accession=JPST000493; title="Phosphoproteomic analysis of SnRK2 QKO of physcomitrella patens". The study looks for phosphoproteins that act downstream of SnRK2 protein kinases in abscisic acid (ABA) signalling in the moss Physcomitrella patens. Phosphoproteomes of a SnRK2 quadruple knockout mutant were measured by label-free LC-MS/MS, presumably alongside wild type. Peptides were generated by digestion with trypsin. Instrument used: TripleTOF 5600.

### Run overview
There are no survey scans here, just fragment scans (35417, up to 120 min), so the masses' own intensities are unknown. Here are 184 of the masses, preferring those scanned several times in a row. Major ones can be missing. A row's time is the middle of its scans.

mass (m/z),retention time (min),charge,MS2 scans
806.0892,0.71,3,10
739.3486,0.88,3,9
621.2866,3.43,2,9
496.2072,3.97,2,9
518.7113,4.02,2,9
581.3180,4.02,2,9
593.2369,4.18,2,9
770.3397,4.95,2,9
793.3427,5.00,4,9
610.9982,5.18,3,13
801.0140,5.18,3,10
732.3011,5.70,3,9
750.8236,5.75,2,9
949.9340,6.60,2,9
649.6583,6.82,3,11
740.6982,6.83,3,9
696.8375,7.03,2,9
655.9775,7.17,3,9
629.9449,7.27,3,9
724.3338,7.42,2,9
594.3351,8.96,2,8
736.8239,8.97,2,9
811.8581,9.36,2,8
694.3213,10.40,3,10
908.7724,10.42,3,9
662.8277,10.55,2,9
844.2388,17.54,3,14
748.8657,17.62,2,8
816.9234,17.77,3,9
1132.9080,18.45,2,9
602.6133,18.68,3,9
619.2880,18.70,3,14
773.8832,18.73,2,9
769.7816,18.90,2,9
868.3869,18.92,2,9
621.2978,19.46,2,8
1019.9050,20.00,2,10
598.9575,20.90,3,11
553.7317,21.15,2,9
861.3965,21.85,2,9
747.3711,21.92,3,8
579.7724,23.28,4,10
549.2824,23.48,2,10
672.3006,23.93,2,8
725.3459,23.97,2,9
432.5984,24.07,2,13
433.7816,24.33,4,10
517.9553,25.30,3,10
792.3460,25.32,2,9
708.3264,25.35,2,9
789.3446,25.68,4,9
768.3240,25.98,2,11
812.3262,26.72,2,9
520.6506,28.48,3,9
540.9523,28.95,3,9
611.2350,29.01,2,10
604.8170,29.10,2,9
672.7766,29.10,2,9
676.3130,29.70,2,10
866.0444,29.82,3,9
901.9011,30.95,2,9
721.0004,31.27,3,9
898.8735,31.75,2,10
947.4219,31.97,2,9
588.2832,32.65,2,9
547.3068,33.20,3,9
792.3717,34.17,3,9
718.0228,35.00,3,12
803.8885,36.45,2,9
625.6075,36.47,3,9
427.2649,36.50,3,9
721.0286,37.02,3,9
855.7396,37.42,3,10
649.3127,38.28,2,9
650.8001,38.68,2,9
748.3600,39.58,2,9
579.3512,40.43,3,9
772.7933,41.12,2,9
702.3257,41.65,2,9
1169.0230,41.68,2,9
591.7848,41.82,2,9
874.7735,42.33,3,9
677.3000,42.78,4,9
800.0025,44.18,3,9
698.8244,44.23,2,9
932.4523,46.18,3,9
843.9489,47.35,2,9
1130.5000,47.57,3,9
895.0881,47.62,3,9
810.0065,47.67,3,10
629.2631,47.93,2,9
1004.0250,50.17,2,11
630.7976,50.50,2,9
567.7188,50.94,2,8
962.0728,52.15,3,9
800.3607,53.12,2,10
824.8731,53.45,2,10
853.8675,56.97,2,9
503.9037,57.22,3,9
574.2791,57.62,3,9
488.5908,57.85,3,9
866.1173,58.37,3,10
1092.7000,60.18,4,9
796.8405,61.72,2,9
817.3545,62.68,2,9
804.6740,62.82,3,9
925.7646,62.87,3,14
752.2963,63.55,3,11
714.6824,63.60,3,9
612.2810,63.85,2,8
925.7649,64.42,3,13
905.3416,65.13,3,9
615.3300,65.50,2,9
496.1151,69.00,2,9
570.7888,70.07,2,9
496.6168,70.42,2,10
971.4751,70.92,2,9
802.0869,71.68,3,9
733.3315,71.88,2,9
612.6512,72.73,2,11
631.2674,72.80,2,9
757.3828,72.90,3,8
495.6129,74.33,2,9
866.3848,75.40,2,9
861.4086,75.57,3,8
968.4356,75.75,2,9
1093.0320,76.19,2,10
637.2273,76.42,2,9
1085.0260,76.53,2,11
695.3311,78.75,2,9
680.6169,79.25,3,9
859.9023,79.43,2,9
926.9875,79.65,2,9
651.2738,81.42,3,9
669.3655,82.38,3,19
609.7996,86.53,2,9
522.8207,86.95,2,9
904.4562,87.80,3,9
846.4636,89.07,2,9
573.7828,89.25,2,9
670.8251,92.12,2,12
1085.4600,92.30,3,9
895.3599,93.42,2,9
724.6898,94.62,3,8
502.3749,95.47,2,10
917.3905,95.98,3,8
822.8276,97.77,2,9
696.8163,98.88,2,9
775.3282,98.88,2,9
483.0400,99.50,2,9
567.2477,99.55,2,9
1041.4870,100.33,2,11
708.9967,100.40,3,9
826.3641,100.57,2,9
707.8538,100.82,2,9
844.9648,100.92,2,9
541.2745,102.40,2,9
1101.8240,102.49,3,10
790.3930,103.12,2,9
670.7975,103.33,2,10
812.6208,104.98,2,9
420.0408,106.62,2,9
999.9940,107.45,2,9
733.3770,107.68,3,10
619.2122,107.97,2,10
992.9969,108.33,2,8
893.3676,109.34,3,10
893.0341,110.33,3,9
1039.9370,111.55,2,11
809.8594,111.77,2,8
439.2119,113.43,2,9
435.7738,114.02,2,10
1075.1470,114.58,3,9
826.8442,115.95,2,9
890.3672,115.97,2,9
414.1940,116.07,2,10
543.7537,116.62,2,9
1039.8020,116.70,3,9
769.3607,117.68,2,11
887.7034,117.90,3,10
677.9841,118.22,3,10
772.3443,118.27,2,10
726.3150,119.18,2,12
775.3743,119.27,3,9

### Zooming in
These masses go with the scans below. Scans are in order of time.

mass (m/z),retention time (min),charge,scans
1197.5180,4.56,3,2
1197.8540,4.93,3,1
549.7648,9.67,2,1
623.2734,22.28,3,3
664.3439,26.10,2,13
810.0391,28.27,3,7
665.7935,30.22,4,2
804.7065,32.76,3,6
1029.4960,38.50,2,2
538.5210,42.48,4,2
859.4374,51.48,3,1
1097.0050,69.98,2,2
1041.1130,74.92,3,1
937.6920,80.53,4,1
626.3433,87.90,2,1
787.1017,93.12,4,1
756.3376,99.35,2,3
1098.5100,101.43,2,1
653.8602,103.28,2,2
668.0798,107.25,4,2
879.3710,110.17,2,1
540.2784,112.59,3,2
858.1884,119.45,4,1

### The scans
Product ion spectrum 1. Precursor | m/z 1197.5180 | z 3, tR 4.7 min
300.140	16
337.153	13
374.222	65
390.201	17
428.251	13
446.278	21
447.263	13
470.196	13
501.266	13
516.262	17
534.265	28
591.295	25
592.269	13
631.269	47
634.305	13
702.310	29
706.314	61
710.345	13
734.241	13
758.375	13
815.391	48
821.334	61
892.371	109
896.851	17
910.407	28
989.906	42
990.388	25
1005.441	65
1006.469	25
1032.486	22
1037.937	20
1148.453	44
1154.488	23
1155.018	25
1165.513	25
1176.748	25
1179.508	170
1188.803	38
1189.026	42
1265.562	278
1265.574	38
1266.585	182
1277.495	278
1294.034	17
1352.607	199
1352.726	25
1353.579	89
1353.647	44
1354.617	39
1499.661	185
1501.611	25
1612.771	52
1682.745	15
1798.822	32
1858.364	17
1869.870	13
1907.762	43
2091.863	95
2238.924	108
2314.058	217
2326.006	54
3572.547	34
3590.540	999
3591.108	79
Fragment assignments: y6 = 591.295, y7 = 706.314, y8 = 821.334, y9 = 892.371, y10 = 1005.441, y12 = 1265.574, y13 = 1352.607, y14 = 1499.661, y15 = 1612.771, y17 = 1798.822, y18 = 1869.870, y22 = 2314.058, b9 = 1148.453, b10 = 1277.495, b15(2+) = 896.851, b16 = 1907.762, b17(2+) = 989.906, b18 = 2091.863, b19 = 2238.924, b20 = 2326.006, b10-H3PO4 = 1179.508, b18-NH3(2+) = 1037.937, b20-H2O(2+) = 1154.488, prec = 3590.540, internal PPSYAD = 631.269
Best hit: S[Phospho]NSFRDTM[Oxidation]IEPPSYADAIFSPYLADDSNGSAR
Probability: 45%
Alternatives: SNS[Phospho]FRDTM[Oxidation]IEPPSYADAIFSPYLADDSNGSAR (25%); SNSFRDT[Phospho]M[Oxidation]IEPPSYADAIFSPYLADDSNGSAR (15%)

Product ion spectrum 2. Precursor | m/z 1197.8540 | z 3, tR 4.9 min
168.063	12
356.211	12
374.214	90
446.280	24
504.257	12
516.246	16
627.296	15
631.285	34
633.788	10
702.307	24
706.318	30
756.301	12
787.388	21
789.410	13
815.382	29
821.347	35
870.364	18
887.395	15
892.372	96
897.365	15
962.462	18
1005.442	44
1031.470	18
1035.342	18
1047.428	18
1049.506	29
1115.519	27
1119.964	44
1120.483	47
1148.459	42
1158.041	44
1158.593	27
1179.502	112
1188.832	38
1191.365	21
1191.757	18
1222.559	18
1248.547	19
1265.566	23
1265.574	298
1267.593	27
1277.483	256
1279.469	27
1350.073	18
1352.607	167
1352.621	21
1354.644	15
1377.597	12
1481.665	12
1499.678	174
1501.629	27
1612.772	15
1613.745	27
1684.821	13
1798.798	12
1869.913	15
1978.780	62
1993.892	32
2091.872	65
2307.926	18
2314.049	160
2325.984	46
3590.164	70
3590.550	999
Fragment assignments: y5 = 504.257, y7 = 706.318, y8 = 821.347, y9 = 892.372, y10 = 1005.442, y12 = 1265.574, y13 = 1352.607, y14 = 1499.678, y15 = 1612.772, y17 = 1798.798, y22 = 2314.049, b8 = 1035.342, b9 = 1148.459, b10 = 1277.483, b17 = 1978.780, b18 = 2091.872, b19(2+) = 1119.964, b20 = 2325.984, b23(2+) = 1350.073, y12-NH3 = 1248.547, y14-H2O = 1481.665, b10-H3PO4 = 1179.502, b18-H3PO4 = 1993.892, b20-H2O = 2307.926, prec = 3590.550, internal PPSYA = 516.246
Best hit: S[Phospho]NSFRDTM[Oxidation]IEPPSYADAIFSPYLADDSNGSAR via the M+1 peak
Probability: 40%
Alternatives: SNS[Phospho]FRDTM[Oxidation]IEPPSYADAIFSPYLADDSNGSAR via the M+1 peak (35%); SNSFRDT[Phospho]M[Oxidation]IEPPSYADAIFSPYLADDSNGSAR via the M+1 peak (10%)

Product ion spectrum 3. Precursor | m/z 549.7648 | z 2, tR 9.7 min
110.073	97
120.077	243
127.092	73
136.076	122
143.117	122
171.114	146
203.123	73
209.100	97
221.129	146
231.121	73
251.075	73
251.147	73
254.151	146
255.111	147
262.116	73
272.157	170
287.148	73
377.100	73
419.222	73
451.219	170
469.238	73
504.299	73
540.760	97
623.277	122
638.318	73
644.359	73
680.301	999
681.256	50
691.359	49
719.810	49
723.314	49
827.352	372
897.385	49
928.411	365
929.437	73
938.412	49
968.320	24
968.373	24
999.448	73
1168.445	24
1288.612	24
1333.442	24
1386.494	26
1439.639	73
Fragment assignments: y3 = 451.219, y5 = 623.277, y6 = 680.301, y7 = 827.352, y8 = 928.411, y9 = 999.448, b2 = 171.114, b3 = 272.157, b4 = 419.222, b3-H2O = 254.151, a2 = 143.117, prec-H2O(2+) = 540.760, internal FGG = 262.116, Imm-F = 120.077
Best hit: VATFGGDFER
Probability: 99%
Alternatives: none found

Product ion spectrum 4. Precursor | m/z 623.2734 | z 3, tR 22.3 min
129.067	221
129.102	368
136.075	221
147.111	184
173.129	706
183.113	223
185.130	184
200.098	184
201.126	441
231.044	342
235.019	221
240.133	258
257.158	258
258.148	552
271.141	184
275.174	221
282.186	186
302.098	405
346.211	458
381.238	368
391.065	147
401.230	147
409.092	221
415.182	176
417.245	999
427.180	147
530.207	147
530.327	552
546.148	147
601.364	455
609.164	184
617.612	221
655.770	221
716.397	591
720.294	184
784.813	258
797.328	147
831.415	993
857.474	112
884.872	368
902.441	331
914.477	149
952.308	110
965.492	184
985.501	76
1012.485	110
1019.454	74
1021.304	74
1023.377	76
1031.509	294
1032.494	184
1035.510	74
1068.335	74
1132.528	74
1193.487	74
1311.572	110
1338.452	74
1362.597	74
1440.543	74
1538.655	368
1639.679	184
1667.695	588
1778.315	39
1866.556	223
Fragment assignments: y1 = 147.111, y2 = 275.174, y3 = 346.211, y4 = 417.245, y5 = 530.327, y6 = 601.364, y7 = 716.397, y8 = 831.415, y9 = 902.441, y10 = 1031.509, y11(2+) = 720.294, y12(2+) = 784.813, y13 = 1667.695, y14(2+) = 884.872, b2 = 201.126, y1-H2O = 129.102, y2-NH3 = 258.148, y5-NH3(2+) = 257.158, b2-H2O = 183.113, b3-H2O = 282.186, a2 = 173.129, internal AL = 185.130, internal AAQ = 271.141, internal ADD = 302.098, internal DDAL = 415.182, internal C[Glutathione]EA = 609.164
Best hit: VTVEC[Glutathione]EADDALAAQK
Probability: 90%
Alternatives: none found

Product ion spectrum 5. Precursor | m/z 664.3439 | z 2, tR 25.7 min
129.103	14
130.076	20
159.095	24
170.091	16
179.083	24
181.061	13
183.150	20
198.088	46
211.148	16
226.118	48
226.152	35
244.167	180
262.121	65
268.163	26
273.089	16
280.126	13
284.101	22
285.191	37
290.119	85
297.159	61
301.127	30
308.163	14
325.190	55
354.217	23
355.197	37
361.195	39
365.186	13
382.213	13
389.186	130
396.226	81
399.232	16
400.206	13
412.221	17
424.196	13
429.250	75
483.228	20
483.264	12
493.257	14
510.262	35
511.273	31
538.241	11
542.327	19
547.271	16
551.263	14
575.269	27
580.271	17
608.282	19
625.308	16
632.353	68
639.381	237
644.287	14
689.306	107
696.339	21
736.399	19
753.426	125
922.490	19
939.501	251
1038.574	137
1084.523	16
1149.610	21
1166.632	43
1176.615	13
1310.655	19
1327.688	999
Fragment assignments: none made
Best hit: no confident match

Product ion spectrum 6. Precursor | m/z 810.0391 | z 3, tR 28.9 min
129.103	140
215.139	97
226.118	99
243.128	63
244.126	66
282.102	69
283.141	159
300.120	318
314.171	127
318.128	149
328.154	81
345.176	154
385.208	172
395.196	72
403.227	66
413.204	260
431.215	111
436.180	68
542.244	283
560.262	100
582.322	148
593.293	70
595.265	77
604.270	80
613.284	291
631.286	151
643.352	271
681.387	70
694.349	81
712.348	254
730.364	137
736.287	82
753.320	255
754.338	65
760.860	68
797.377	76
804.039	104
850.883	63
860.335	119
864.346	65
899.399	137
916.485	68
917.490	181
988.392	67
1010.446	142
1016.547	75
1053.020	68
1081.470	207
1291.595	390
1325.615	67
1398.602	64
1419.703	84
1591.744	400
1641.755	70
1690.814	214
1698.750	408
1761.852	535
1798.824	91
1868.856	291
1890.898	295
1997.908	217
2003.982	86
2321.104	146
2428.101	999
Fragment assignments: none made
Best hit: none found

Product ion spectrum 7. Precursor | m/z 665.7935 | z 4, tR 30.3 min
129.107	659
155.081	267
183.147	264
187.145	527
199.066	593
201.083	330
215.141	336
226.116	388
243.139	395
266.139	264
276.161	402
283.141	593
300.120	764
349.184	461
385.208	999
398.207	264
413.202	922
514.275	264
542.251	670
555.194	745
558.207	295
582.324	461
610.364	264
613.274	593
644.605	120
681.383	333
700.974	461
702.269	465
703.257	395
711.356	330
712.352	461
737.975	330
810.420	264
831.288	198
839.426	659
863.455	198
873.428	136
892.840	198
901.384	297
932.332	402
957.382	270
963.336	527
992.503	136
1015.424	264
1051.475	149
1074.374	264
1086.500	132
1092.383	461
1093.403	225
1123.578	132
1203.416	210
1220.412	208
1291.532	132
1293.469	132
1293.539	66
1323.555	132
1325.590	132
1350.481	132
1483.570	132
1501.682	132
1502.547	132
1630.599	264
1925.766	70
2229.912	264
Fragment assignments: y2 = 276.161, y4 = 831.288, y5 = 932.332, y6 = 1092.383, y7 = 1220.412, y15(2+) = 1015.424, y16(3+) = 700.974, y17 = 2229.912, y6-H2O = 1074.374, y7-NH3 = 1203.416, y14-NH3(2+) = 957.382, b2-H2O = 199.066, b3-H2O = 300.120, b4-H2O = 413.202, b5-H2O = 542.251, b6-H2O = 613.274, b7-H2O = 712.352
Best hit: ESTLEAVGDKPLAEQC[Carbamidomethyl]TFC[Glutathione]EK
Probability: 40%
Alternatives: none found

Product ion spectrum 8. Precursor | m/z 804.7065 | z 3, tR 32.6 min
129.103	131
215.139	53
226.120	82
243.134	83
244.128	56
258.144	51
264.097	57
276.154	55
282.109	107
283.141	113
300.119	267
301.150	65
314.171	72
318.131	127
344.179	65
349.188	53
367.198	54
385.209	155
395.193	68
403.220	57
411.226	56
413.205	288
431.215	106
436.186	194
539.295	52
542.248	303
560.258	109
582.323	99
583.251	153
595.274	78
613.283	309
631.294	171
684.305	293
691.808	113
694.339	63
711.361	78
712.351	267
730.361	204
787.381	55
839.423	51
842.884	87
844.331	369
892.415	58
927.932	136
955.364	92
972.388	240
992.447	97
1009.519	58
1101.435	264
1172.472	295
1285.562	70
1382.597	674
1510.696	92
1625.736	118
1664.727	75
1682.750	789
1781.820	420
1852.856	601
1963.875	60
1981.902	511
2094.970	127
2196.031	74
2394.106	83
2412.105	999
Fragment assignments: y2 = 276.154, y3 = 436.186, y4 = 583.251, y5 = 684.305, y6 = 844.331, y7 = 972.388, y8 = 1101.435, y9 = 1172.472, y10 = 1285.562, y11 = 1382.597, y11(2+) = 691.808, y12 = 1510.696, y13 = 1625.736, y14 = 1682.750, y15 = 1781.820, y16 = 1852.856, y17 = 1981.902, y18 = 2094.970, y19 = 2196.031, b3 = 318.131, b4 = 431.215, b5 = 560.258, b6 = 631.294, b7 = 730.361, b8 = 787.381, y1-H2O = 129.103, y2-H2O = 258.144, y7-NH3 = 955.364, y14-H2O = 1664.727, y17-H2O = 1963.875, b3-H2O = 300.119, b4-H2O = 413.205, b5-H2O = 542.248, b6-H2O = 613.283, b7-H2O = 712.351, a4 = 403.220, prec = 2412.105, internal TL = 215.139, internal LE = 243.134, internal DK = 244.128, internal GDK = 301.150, internal LEA = 314.171, internal TLE = 344.179, internal PLAE = 411.226
Best hit: ESTLEAVGDKPLAEQC[Carbamidomethyl]TFC[Carbamidomethyl]EK
Probability: 99%
Alternatives: none found

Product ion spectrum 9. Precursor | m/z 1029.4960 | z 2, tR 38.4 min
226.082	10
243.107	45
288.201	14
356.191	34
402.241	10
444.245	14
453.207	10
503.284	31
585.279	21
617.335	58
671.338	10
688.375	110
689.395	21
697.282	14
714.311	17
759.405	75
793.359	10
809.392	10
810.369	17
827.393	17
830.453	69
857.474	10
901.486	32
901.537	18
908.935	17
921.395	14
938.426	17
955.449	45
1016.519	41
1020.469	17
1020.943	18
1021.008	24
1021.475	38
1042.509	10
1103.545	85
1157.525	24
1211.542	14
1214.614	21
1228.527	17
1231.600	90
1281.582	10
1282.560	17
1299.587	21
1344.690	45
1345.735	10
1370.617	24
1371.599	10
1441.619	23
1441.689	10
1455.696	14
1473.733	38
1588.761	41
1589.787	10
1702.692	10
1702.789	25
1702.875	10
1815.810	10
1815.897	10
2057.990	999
Fragment assignments: y2 = 288.201, y3 = 402.241, y4 = 503.284, y5 = 617.335, y6 = 688.375, y7 = 759.405, y8 = 830.453, y9 = 901.486, y10 = 1016.519, y11 = 1103.545, y12 = 1231.600, y13 = 1344.690, y14 = 1473.733, y15 = 1588.761, y16 = 1702.789, y17 = 1815.897, b2 = 243.107, b3 = 356.191, b6 = 714.311, b7 = 827.393, b8 = 955.449, b10 = 1157.525, b11 = 1228.527, b12 = 1299.587, b13 = 1370.617, y6-NH3 = 671.338, y14-H2O = 1455.696, b2-NH3 = 226.082, b4-NH3 = 453.207, b6-NH3 = 697.282, b7-H2O = 809.392, b7-NH3 = 810.369, b8-NH3 = 938.426, b11-NH3 = 1211.542, b12-H2O = 1281.582, b12-NH3 = 1282.560, prec = 2057.990
Best hit: NQLNDELQSDAAAANTNIR
Probability: 99%
Alternatives: none found

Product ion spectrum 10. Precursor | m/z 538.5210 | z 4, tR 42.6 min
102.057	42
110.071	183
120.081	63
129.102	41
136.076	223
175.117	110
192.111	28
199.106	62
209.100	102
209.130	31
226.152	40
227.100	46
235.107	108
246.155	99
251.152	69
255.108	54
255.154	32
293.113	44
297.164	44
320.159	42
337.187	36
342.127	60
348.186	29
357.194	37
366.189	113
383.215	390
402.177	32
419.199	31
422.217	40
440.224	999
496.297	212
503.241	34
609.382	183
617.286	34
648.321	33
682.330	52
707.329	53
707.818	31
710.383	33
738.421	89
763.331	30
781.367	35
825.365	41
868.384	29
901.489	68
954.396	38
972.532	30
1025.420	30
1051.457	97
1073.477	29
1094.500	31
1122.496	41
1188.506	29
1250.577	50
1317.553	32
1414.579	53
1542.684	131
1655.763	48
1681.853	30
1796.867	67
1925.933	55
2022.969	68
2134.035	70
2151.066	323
Fragment assignments: y1 = 175.117, y2 = 246.155, y3 = 383.215, y3(2+) = 192.111, y4 = 496.297, y5 = 609.382, y6 = 738.421, y7 = 901.489, y8 = 972.532, y11(2+) = 710.383, y13 = 1681.853, y14 = 1796.867, y15 = 1925.933, y16 = 2022.969, b2 = 226.152, b5 = 617.286, b10 = 1250.577, b11(2+) = 707.329, b12 = 1542.684, b13 = 1655.763, y3-NH3 = 366.189, b2-NH3 = 209.130, b3-H2O = 337.187, b4-NH3(2+) = 227.100, b12-NH3(2+) = 763.331, prec = 2151.066, internal AY = 235.107, internal IH = 251.152, internal YE = 293.113, internal PED = 342.127, Imm-H = 110.071, Imm-F = 120.081, Imm-Y = 136.076
Best hit: KPEDFDRYQAYELIHAR
Probability: 99%
Alternatives: none found

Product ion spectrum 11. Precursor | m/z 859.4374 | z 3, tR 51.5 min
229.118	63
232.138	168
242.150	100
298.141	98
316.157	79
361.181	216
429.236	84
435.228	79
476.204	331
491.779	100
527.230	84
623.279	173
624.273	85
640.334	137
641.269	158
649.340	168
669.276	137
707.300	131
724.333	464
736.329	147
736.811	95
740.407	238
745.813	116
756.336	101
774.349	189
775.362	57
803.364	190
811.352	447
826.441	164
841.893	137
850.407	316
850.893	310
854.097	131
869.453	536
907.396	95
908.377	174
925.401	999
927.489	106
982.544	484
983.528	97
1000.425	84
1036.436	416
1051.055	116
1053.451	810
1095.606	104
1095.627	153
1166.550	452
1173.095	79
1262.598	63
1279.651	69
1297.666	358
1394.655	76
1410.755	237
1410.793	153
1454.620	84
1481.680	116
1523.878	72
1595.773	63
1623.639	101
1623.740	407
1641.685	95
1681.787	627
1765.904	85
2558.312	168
Fragment assignments: y2 = 232.138, y3 = 361.181, y4 = 476.204, y5 = 623.279, y6 = 724.333, y7 = 811.352, y8 = 925.401, y9 = 1053.451, y9(2+) = 527.230, y10 = 1166.550, y11 = 1279.651, y12 = 1394.655, y13 = 1481.680, b7 = 740.407, b8 = 869.453, b8(2+) = 435.228, b9 = 982.544, b10 = 1095.606, b12 = 1297.666, b12(2+) = 649.340, b13 = 1410.755, b15(2+) = 826.441, b19(2+) = 1051.055, b21(2+) = 1173.095, y6-NH3 = 707.300, y8-H2O = 907.396, y8-NH3 = 908.377, y9-NH3 = 1036.436, y11-NH3 = 1262.598, b12-H2O(2+) = 640.334, internal VE = 229.118, internal LQ = 242.150, internal ILSD = 429.236
Best hit: KNVNNAVEILSDILQNSTFDEGR
Probability: 99%
Alternatives: none found

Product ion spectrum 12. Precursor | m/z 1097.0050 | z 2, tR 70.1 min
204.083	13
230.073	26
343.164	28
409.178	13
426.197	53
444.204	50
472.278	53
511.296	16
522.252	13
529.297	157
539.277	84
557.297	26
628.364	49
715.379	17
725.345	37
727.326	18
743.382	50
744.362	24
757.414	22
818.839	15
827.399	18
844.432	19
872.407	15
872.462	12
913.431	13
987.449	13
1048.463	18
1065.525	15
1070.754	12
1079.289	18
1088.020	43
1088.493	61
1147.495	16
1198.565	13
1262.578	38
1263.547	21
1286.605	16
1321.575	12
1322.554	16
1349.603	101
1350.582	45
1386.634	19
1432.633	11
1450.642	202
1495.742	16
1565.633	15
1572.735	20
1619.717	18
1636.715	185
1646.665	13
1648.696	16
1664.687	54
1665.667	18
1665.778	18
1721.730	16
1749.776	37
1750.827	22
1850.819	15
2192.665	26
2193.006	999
Fragment assignments: y4 = 472.278, y5 = 529.297, y6 = 628.364, y7 = 757.414, y11 = 1262.578, y12 = 1349.603, y13 = 1450.642, y14 = 1636.715, y15 = 1749.776, y16 = 1850.819, b2 = 230.073, b3 = 343.164, b4 = 444.204, b5 = 557.297, b6 = 743.382, b7 = 844.432, b11 = 1321.575, b13 = 1565.633, b14 = 1664.687, b15 = 1721.730, y5-H2O = 511.296, y11-CH4SO = 1198.565, y13-CH4SO = 1386.634, y13-H2O = 1432.633, y14-NH3 = 1619.717, b4-H2O = 426.197, b5-H2O = 539.277, b7-NH3 = 827.399, b8-H2O = 913.431, a6 = 715.379, prec-H2O(2+) = 1088.020, prec-NH3(2+) = 1088.493, prec = 2193.006
Best hit: DNLTLWTSDM[Oxidation]QDEVGPEVK
Probability: 99%
Alternatives: none found

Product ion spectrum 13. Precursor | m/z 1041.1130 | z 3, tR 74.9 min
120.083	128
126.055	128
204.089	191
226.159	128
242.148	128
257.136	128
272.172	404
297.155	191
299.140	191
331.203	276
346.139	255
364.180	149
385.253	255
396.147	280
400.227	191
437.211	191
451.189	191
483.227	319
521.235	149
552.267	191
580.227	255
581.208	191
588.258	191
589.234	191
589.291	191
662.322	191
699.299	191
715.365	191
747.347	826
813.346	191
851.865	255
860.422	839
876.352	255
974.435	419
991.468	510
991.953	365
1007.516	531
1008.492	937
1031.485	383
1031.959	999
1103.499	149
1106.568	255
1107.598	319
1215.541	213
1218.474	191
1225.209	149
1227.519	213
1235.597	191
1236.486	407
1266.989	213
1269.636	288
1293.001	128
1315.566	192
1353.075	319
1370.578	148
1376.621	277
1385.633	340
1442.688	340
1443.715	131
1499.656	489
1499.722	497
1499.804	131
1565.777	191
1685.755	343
Fragment assignments: y2 = 272.172, y3 = 385.253, y7 = 813.346, y13 = 1385.633, y28(2+) = 1353.075, b3 = 346.139, b6 = 589.234, b13 = 1236.486, y7-H3PO4 = 715.365, y9-NH3 = 1008.492, y27-H2O(2+) = 1315.566, b13-H2O = 1218.474
Best hit: [Acetyl]-M[Oxidation]VGAGDGPSGEGYPSSASASASDVLS[Phospho]SSSLPR
Probability: 45%
Alternatives: [Acetyl]-M[Oxidation]VGAGDGPSGEGYPSSASASASDVLSS[Phospho]SSLPR (20%); [Acetyl]-M[Oxidation]VGAGDGPSGEGYPSSASASASDVLSSS[Phospho]SLPR (15%); [Acetyl]-M[Oxidation]VGAGDGPSGEGYPSSASASASDVLSSSS[Phospho]LPR (10%)

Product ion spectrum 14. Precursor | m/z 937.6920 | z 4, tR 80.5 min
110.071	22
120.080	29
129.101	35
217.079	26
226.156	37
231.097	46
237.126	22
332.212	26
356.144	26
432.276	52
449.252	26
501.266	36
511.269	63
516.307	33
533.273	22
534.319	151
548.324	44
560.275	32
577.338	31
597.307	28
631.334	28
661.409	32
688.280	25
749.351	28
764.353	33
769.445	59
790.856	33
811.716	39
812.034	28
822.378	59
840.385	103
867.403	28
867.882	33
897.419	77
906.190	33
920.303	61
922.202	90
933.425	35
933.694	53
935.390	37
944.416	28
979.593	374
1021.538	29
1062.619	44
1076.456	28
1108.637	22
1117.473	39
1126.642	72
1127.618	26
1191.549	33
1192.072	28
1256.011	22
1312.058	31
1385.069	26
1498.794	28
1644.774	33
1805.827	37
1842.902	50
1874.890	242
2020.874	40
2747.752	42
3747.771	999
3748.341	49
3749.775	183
Fragment assignments: y4 = 432.276, y7 = 769.445, y9 = 979.593, y10 = 1126.642, y16 = 1842.902, y21(2+) = 1191.549, b2 = 226.156, b9 = 897.419, b19 = 2020.874, b25(2+) = 1385.069, y1-H2O = 129.101, y10-CH4SO = 1062.619, y10-H2O = 1108.637, b18-H2O(2+) = 944.416, b21-NH3(2+) = 1117.473, prec-NH3(4+) = 933.425, internal PEE = 356.144, Imm-H = 110.071, Imm-F = 120.080
Best hit: KPEEIGAGDQGHM[Oxidation]FGYATDETEELM[Oxidation]PLTHVLATK
Probability: 60%
Alternatives: none found

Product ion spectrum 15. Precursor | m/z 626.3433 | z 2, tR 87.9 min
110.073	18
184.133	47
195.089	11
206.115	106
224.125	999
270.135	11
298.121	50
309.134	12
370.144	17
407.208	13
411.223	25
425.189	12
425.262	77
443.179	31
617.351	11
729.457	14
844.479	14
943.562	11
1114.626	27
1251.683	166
Fragment assignments: y6 = 729.457, y7 = 844.479, y8 = 943.562, y10 = 1114.626, b2 = 195.089, b3 = 309.134, prec-H2O(2+) = 617.351, prec = 1251.683, Imm-H = 110.073
Best hit: HGNVDIAELRK
Probability: 90%
Alternatives: none found

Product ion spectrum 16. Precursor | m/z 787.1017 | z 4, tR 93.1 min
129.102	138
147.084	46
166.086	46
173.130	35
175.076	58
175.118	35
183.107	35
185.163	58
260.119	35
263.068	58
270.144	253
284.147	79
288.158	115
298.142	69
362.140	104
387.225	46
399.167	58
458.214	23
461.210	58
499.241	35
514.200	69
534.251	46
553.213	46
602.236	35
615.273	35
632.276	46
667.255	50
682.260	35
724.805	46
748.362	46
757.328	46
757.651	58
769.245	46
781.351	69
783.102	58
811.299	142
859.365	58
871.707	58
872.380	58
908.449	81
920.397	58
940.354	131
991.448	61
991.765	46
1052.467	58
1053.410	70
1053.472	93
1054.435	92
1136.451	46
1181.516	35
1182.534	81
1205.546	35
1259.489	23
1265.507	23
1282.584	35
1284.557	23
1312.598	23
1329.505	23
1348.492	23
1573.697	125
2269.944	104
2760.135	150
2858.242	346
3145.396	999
Fragment assignments: y1 = 175.118, y3 = 682.260, y4 = 811.299, y5 = 940.354, y7 = 1181.516, y16 = 2269.944, y16(3+) = 757.328, y20(3+) = 920.397, y21 = 2858.242, b3 = 288.158, b4 = 387.225, b5 = 534.251, b7 = 748.362, b3-H2O = 270.144, b15-NH3(2+) = 859.365, prec = 3145.396, internal VM[Oxidation]D = 362.140, internal PWD = 399.167, internal VM[Oxidation]DV = 461.210
Best hit: SSIVM[Oxidation]DVKPWDDETDMVKLEEC[Glutathione]VR
Probability: 35%
Alternatives: none found

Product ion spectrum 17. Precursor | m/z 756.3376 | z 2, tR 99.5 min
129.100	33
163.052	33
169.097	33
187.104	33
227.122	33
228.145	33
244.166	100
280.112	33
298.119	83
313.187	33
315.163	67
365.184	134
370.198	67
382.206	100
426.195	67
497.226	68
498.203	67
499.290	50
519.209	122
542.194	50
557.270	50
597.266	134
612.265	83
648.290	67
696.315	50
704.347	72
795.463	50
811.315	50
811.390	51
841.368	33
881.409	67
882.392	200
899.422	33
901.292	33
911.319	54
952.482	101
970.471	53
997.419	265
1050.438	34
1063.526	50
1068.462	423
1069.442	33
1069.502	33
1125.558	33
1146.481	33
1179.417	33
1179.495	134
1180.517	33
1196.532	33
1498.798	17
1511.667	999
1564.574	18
Fragment assignments: y2 = 244.166, y4 = 498.203, y5 = 597.266, y8 = 882.392, y9 = 997.419, y10 = 1068.462, y11 = 1196.532, y12(2+) = 648.290, y3-H3PO4 = 313.187, y5-H3PO4 = 499.290, y10-H3PO4 = 970.471, y10-H2O = 1050.438, y11-NH3 = 1179.495, b4-H2O = 426.195, b5-H2O = 497.226, b6-H2O = 612.265, prec = 1511.667
Best hit: ESVQADADVVSS[Phospho]PK
Probability: 90%
Alternatives: ESVQADADVVS[Phospho]SPK (10%)

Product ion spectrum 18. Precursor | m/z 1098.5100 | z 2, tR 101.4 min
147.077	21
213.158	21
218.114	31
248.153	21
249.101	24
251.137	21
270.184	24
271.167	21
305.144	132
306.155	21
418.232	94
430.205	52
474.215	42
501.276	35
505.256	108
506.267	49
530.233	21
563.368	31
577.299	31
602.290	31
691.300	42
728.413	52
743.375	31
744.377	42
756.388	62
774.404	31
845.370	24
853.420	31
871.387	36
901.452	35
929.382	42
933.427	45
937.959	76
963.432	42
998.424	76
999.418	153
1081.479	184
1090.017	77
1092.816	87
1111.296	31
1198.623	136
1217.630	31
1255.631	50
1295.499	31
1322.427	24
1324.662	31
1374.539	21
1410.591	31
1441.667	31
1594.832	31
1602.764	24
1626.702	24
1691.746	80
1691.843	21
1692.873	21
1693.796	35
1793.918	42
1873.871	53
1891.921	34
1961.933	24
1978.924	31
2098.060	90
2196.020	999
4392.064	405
Fragment assignments: y1 = 147.077, y2 = 218.114, y3 = 305.144, y4 = 418.232, y5 = 505.256, y8 = 774.404, y10 = 998.424, y15 = 1626.702, b2 = 213.158, b6 = 756.388, b10 = 1198.623, b11 = 1255.631, b15 = 1691.746, b17 = 1891.921, b18 = 1978.924, b7-NH3 = 853.420, b12-H3PO4 = 1324.662, b17-H3PO4 = 1793.918, b17-H2O = 1873.871, prec-NH3(2+) = 1090.017, prec = 2196.020, internal WNTQ = 530.233
Best hit: VLLEDWNTQVGS[Phospho]PTASISAQ
Probability: 99%
Alternatives: none found

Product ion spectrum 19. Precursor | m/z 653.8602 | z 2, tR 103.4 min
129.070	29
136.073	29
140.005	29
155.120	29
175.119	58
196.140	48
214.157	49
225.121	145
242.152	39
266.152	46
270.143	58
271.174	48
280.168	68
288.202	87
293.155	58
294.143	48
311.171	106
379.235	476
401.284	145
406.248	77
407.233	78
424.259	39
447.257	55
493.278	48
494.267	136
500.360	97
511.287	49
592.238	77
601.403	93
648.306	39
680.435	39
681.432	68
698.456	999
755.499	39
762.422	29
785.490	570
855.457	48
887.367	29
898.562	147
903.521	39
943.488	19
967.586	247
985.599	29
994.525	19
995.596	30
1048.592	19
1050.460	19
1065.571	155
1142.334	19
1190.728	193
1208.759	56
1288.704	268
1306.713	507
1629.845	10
Fragment assignments: y1 = 175.119, y2 = 288.202, y3 = 401.284, y4 = 500.360, y5 = 601.403, y6 = 698.456, y7 = 785.490, y8 = 898.562, y9 = 1065.571, b2 = 242.152, y2-NH3 = 271.174, y6-H2O = 680.435, y6-NH3 = 681.432, y9-H3PO4 = 967.586, b2-NH3 = 225.121, b3-H3PO4 = 311.171, b4-H3PO4 = 424.259, b5-H3PO4 = 511.287, b5-NH3 = 592.238, a2 = 214.157, prec = 1306.713
Best hit: QLS[Phospho]LSPTVLLR
Probability: 99%
Alternatives: none found

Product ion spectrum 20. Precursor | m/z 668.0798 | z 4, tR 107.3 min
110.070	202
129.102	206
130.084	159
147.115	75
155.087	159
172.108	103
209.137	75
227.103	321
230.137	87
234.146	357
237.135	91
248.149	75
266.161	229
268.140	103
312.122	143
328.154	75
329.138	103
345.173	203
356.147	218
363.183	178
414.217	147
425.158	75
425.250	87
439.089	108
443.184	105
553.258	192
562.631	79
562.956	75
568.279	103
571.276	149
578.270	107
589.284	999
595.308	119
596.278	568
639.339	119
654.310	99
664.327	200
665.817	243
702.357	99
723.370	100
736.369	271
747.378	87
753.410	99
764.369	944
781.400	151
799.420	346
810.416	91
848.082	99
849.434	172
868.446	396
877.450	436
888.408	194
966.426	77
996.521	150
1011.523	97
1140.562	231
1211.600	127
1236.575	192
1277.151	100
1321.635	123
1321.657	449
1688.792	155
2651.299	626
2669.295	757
Fragment assignments: y1 = 147.115, y2 = 234.146, y3 = 363.183, y5 = 589.284, y6 = 702.357, y7 = 799.420, y8 = 966.426, y11(2+) = 665.817, y15 = 1688.792, y16(2+) = 888.408, b7 = 781.400, y1-H2O = 129.102, y1-NH3 = 130.084, y3-H2O = 345.173, y5-H2O = 571.276, y8-H3PO4 = 868.446, y9-H3PO4 = 996.521, b3-NH3 = 312.122, b5-NH3 = 596.278, b7-NH3 = 764.369, b8-NH3 = 877.450, b13-H2O = 1321.657, a2 = 172.108, prec = 2669.295, internal PE = 227.103, internal VH = 237.135, internal HK = 266.161, internal PEE = 356.147, Imm-H = 110.070
Best hit: QAEQRPALSGSVDVHKS[Phospho]PLPEESK
Probability: 98%
Alternatives: none found

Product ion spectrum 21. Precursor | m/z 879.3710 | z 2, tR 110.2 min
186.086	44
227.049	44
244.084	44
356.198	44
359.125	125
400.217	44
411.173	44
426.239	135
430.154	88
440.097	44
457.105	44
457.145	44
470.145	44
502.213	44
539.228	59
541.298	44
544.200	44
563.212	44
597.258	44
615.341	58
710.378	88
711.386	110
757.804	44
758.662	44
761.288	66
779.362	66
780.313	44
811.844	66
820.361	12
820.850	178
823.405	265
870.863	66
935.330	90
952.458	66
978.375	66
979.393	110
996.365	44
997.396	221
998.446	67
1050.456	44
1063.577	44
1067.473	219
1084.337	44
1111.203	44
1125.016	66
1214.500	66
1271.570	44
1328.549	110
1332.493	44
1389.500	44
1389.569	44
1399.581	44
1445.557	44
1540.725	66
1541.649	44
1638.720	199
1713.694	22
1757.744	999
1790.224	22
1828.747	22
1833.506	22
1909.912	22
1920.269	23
Fragment assignments: y4 = 426.239, y8 = 823.405, y9 = 952.458, y10 = 1067.473, y12 = 1271.570, b3 = 359.125, b4 = 430.154, b6 = 544.200, b9 = 935.330, b13 = 1332.493, b14 = 1389.500, y10-NH3 = 1050.456, b5-NH3 = 470.145, prec-NH3(2+) = 870.863, internal AGG = 186.086
Best hit: DQDAGGFDEPNADGPPR
Probability: 99%
Alternatives: none found

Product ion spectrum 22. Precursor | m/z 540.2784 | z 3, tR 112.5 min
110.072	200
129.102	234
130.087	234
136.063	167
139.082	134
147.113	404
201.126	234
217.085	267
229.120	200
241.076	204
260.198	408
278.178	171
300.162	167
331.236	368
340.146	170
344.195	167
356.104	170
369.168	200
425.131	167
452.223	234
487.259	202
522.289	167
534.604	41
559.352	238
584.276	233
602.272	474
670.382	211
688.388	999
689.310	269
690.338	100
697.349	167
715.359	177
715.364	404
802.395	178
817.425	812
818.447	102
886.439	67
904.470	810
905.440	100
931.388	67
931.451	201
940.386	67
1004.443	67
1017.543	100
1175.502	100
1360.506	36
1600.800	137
Fragment assignments: y1 = 147.113, y2 = 260.198, y3 = 331.236, y5 = 559.352, y6 = 688.388, y7 = 817.425, y8 = 904.470, y9 = 1017.543, b2(2+) = 129.102, b4 = 487.259, b5 = 602.272, b6 = 715.364, b7 = 802.395, b8 = 931.451, b10 = 1175.502, y1-NH3 = 130.087, y6-H2O = 670.382, y8-H2O = 886.439, b5-H2O = 584.276, b6-H2O = 697.349, prec-NH3(3+) = 534.604, internal DL = 229.120
Best hit: KKDDDLSEEDLALK
Probability: 99%
Alternatives: none found

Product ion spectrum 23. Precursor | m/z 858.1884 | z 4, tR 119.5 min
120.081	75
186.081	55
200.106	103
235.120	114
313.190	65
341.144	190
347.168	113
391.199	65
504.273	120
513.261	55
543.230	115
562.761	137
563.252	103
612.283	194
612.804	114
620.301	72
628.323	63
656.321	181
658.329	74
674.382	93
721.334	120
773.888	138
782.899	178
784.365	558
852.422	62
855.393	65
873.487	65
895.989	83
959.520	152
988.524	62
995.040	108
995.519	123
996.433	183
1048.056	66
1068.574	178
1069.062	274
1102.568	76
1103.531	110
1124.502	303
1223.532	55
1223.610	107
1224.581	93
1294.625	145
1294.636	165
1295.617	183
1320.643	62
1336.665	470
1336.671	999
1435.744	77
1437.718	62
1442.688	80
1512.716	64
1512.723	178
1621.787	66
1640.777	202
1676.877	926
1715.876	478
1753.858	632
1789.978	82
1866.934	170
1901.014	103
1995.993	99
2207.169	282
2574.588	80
Fragment assignments: y3 = 391.199, y4 = 504.273, y6 = 674.382, y8 = 873.487, y9 = 988.524, y10 = 1102.568, y11(2+) = 620.301, y12 = 1336.665, y13 = 1435.744, y15 = 1676.877, y16 = 1789.978, y17(2+) = 959.520, y18(2+) = 995.040, y19(2+) = 1068.574, y20 = 2207.169, b5 = 543.230, b6 = 656.321, b7 = 784.365, b10 = 1124.502, b10(2+) = 562.761, b11(2+) = 612.283, b12 = 1294.625, b13(2+) = 721.334, b14 = 1512.723, b15 = 1640.777, b16 = 1753.858, b17 = 1866.934, y14-NH3(2+) = 773.888, y17-NH3 = 1901.014, a6 = 628.323, internal AQ = 200.106, internal PH = 235.120, internal AQL = 313.190, internal QPD = 341.144, Imm-F = 120.081, b12 M+1 = 1295.617
Best hit: NAGYHLQPDQVAFAQLLQVPHNDAQGIISER
Probability: 99%
Alternatives: none found

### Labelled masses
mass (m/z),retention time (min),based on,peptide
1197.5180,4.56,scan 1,S[Phospho]NSFRDTM[Oxidation]IEPPSYADAIFSPYLADDSNGSAR (site uncertain)
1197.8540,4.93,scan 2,S[Phospho]NSFRDTM[Oxidation]IEPPSYADAIFSPYLADDSNGSAR via the M+1 peak (site uncertain)
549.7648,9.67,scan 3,VATFGGDFER
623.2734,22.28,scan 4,VTVEC[Glutathione]EADDALAAQK
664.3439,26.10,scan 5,unlabelled
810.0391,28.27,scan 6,unlabelled
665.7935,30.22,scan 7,ESTLEAVGDKPLAEQC[Carbamidomethyl]TFC[Glutathione]EK (only a guess)
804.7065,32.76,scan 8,ESTLEAVGDKPLAEQC[Carbamidomethyl]TFC[Carbamidomethyl]EK
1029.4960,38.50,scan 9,NQLNDELQSDAAAANTNIR
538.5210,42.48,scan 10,KPEDFDRYQAYELIHAR
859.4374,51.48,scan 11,KNVNNAVEILSDILQNSTFDEGR
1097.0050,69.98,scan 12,DNLTLWTSDM[Oxidation]QDEVGPEVK
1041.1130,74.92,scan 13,[Acetyl]-M[Oxidation]VGAGDGPSGEGYPSSASASASDVLS[Phospho]SSSLPR (site uncertain)
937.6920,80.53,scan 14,KPEEIGAGDQGHM[Oxidation]FGYATDETEELM[Oxidation]PLTHVLATK (uncertain)
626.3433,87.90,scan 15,HGNVDIAELRK
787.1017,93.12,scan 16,SSIVM[Oxidation]DVKPWDDETDMVKLEEC[Glutathione]VR (only a guess)
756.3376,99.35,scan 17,ESVQADADVVSS[Phospho]PK (site uncertain)
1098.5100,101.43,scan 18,VLLEDWNTQVGS[Phospho]PTASISAQ
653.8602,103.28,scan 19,QLS[Phospho]LSPTVLLR
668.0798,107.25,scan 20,QAEQRPALSGSVDVHKS[Phospho]PLPEESK
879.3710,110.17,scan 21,DQDAGGFDEPNADGPPR
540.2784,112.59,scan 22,KKDDDLSEEDLALK
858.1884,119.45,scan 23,NAGYHLQPDQVAFAQLLQVPHNDAQGIISER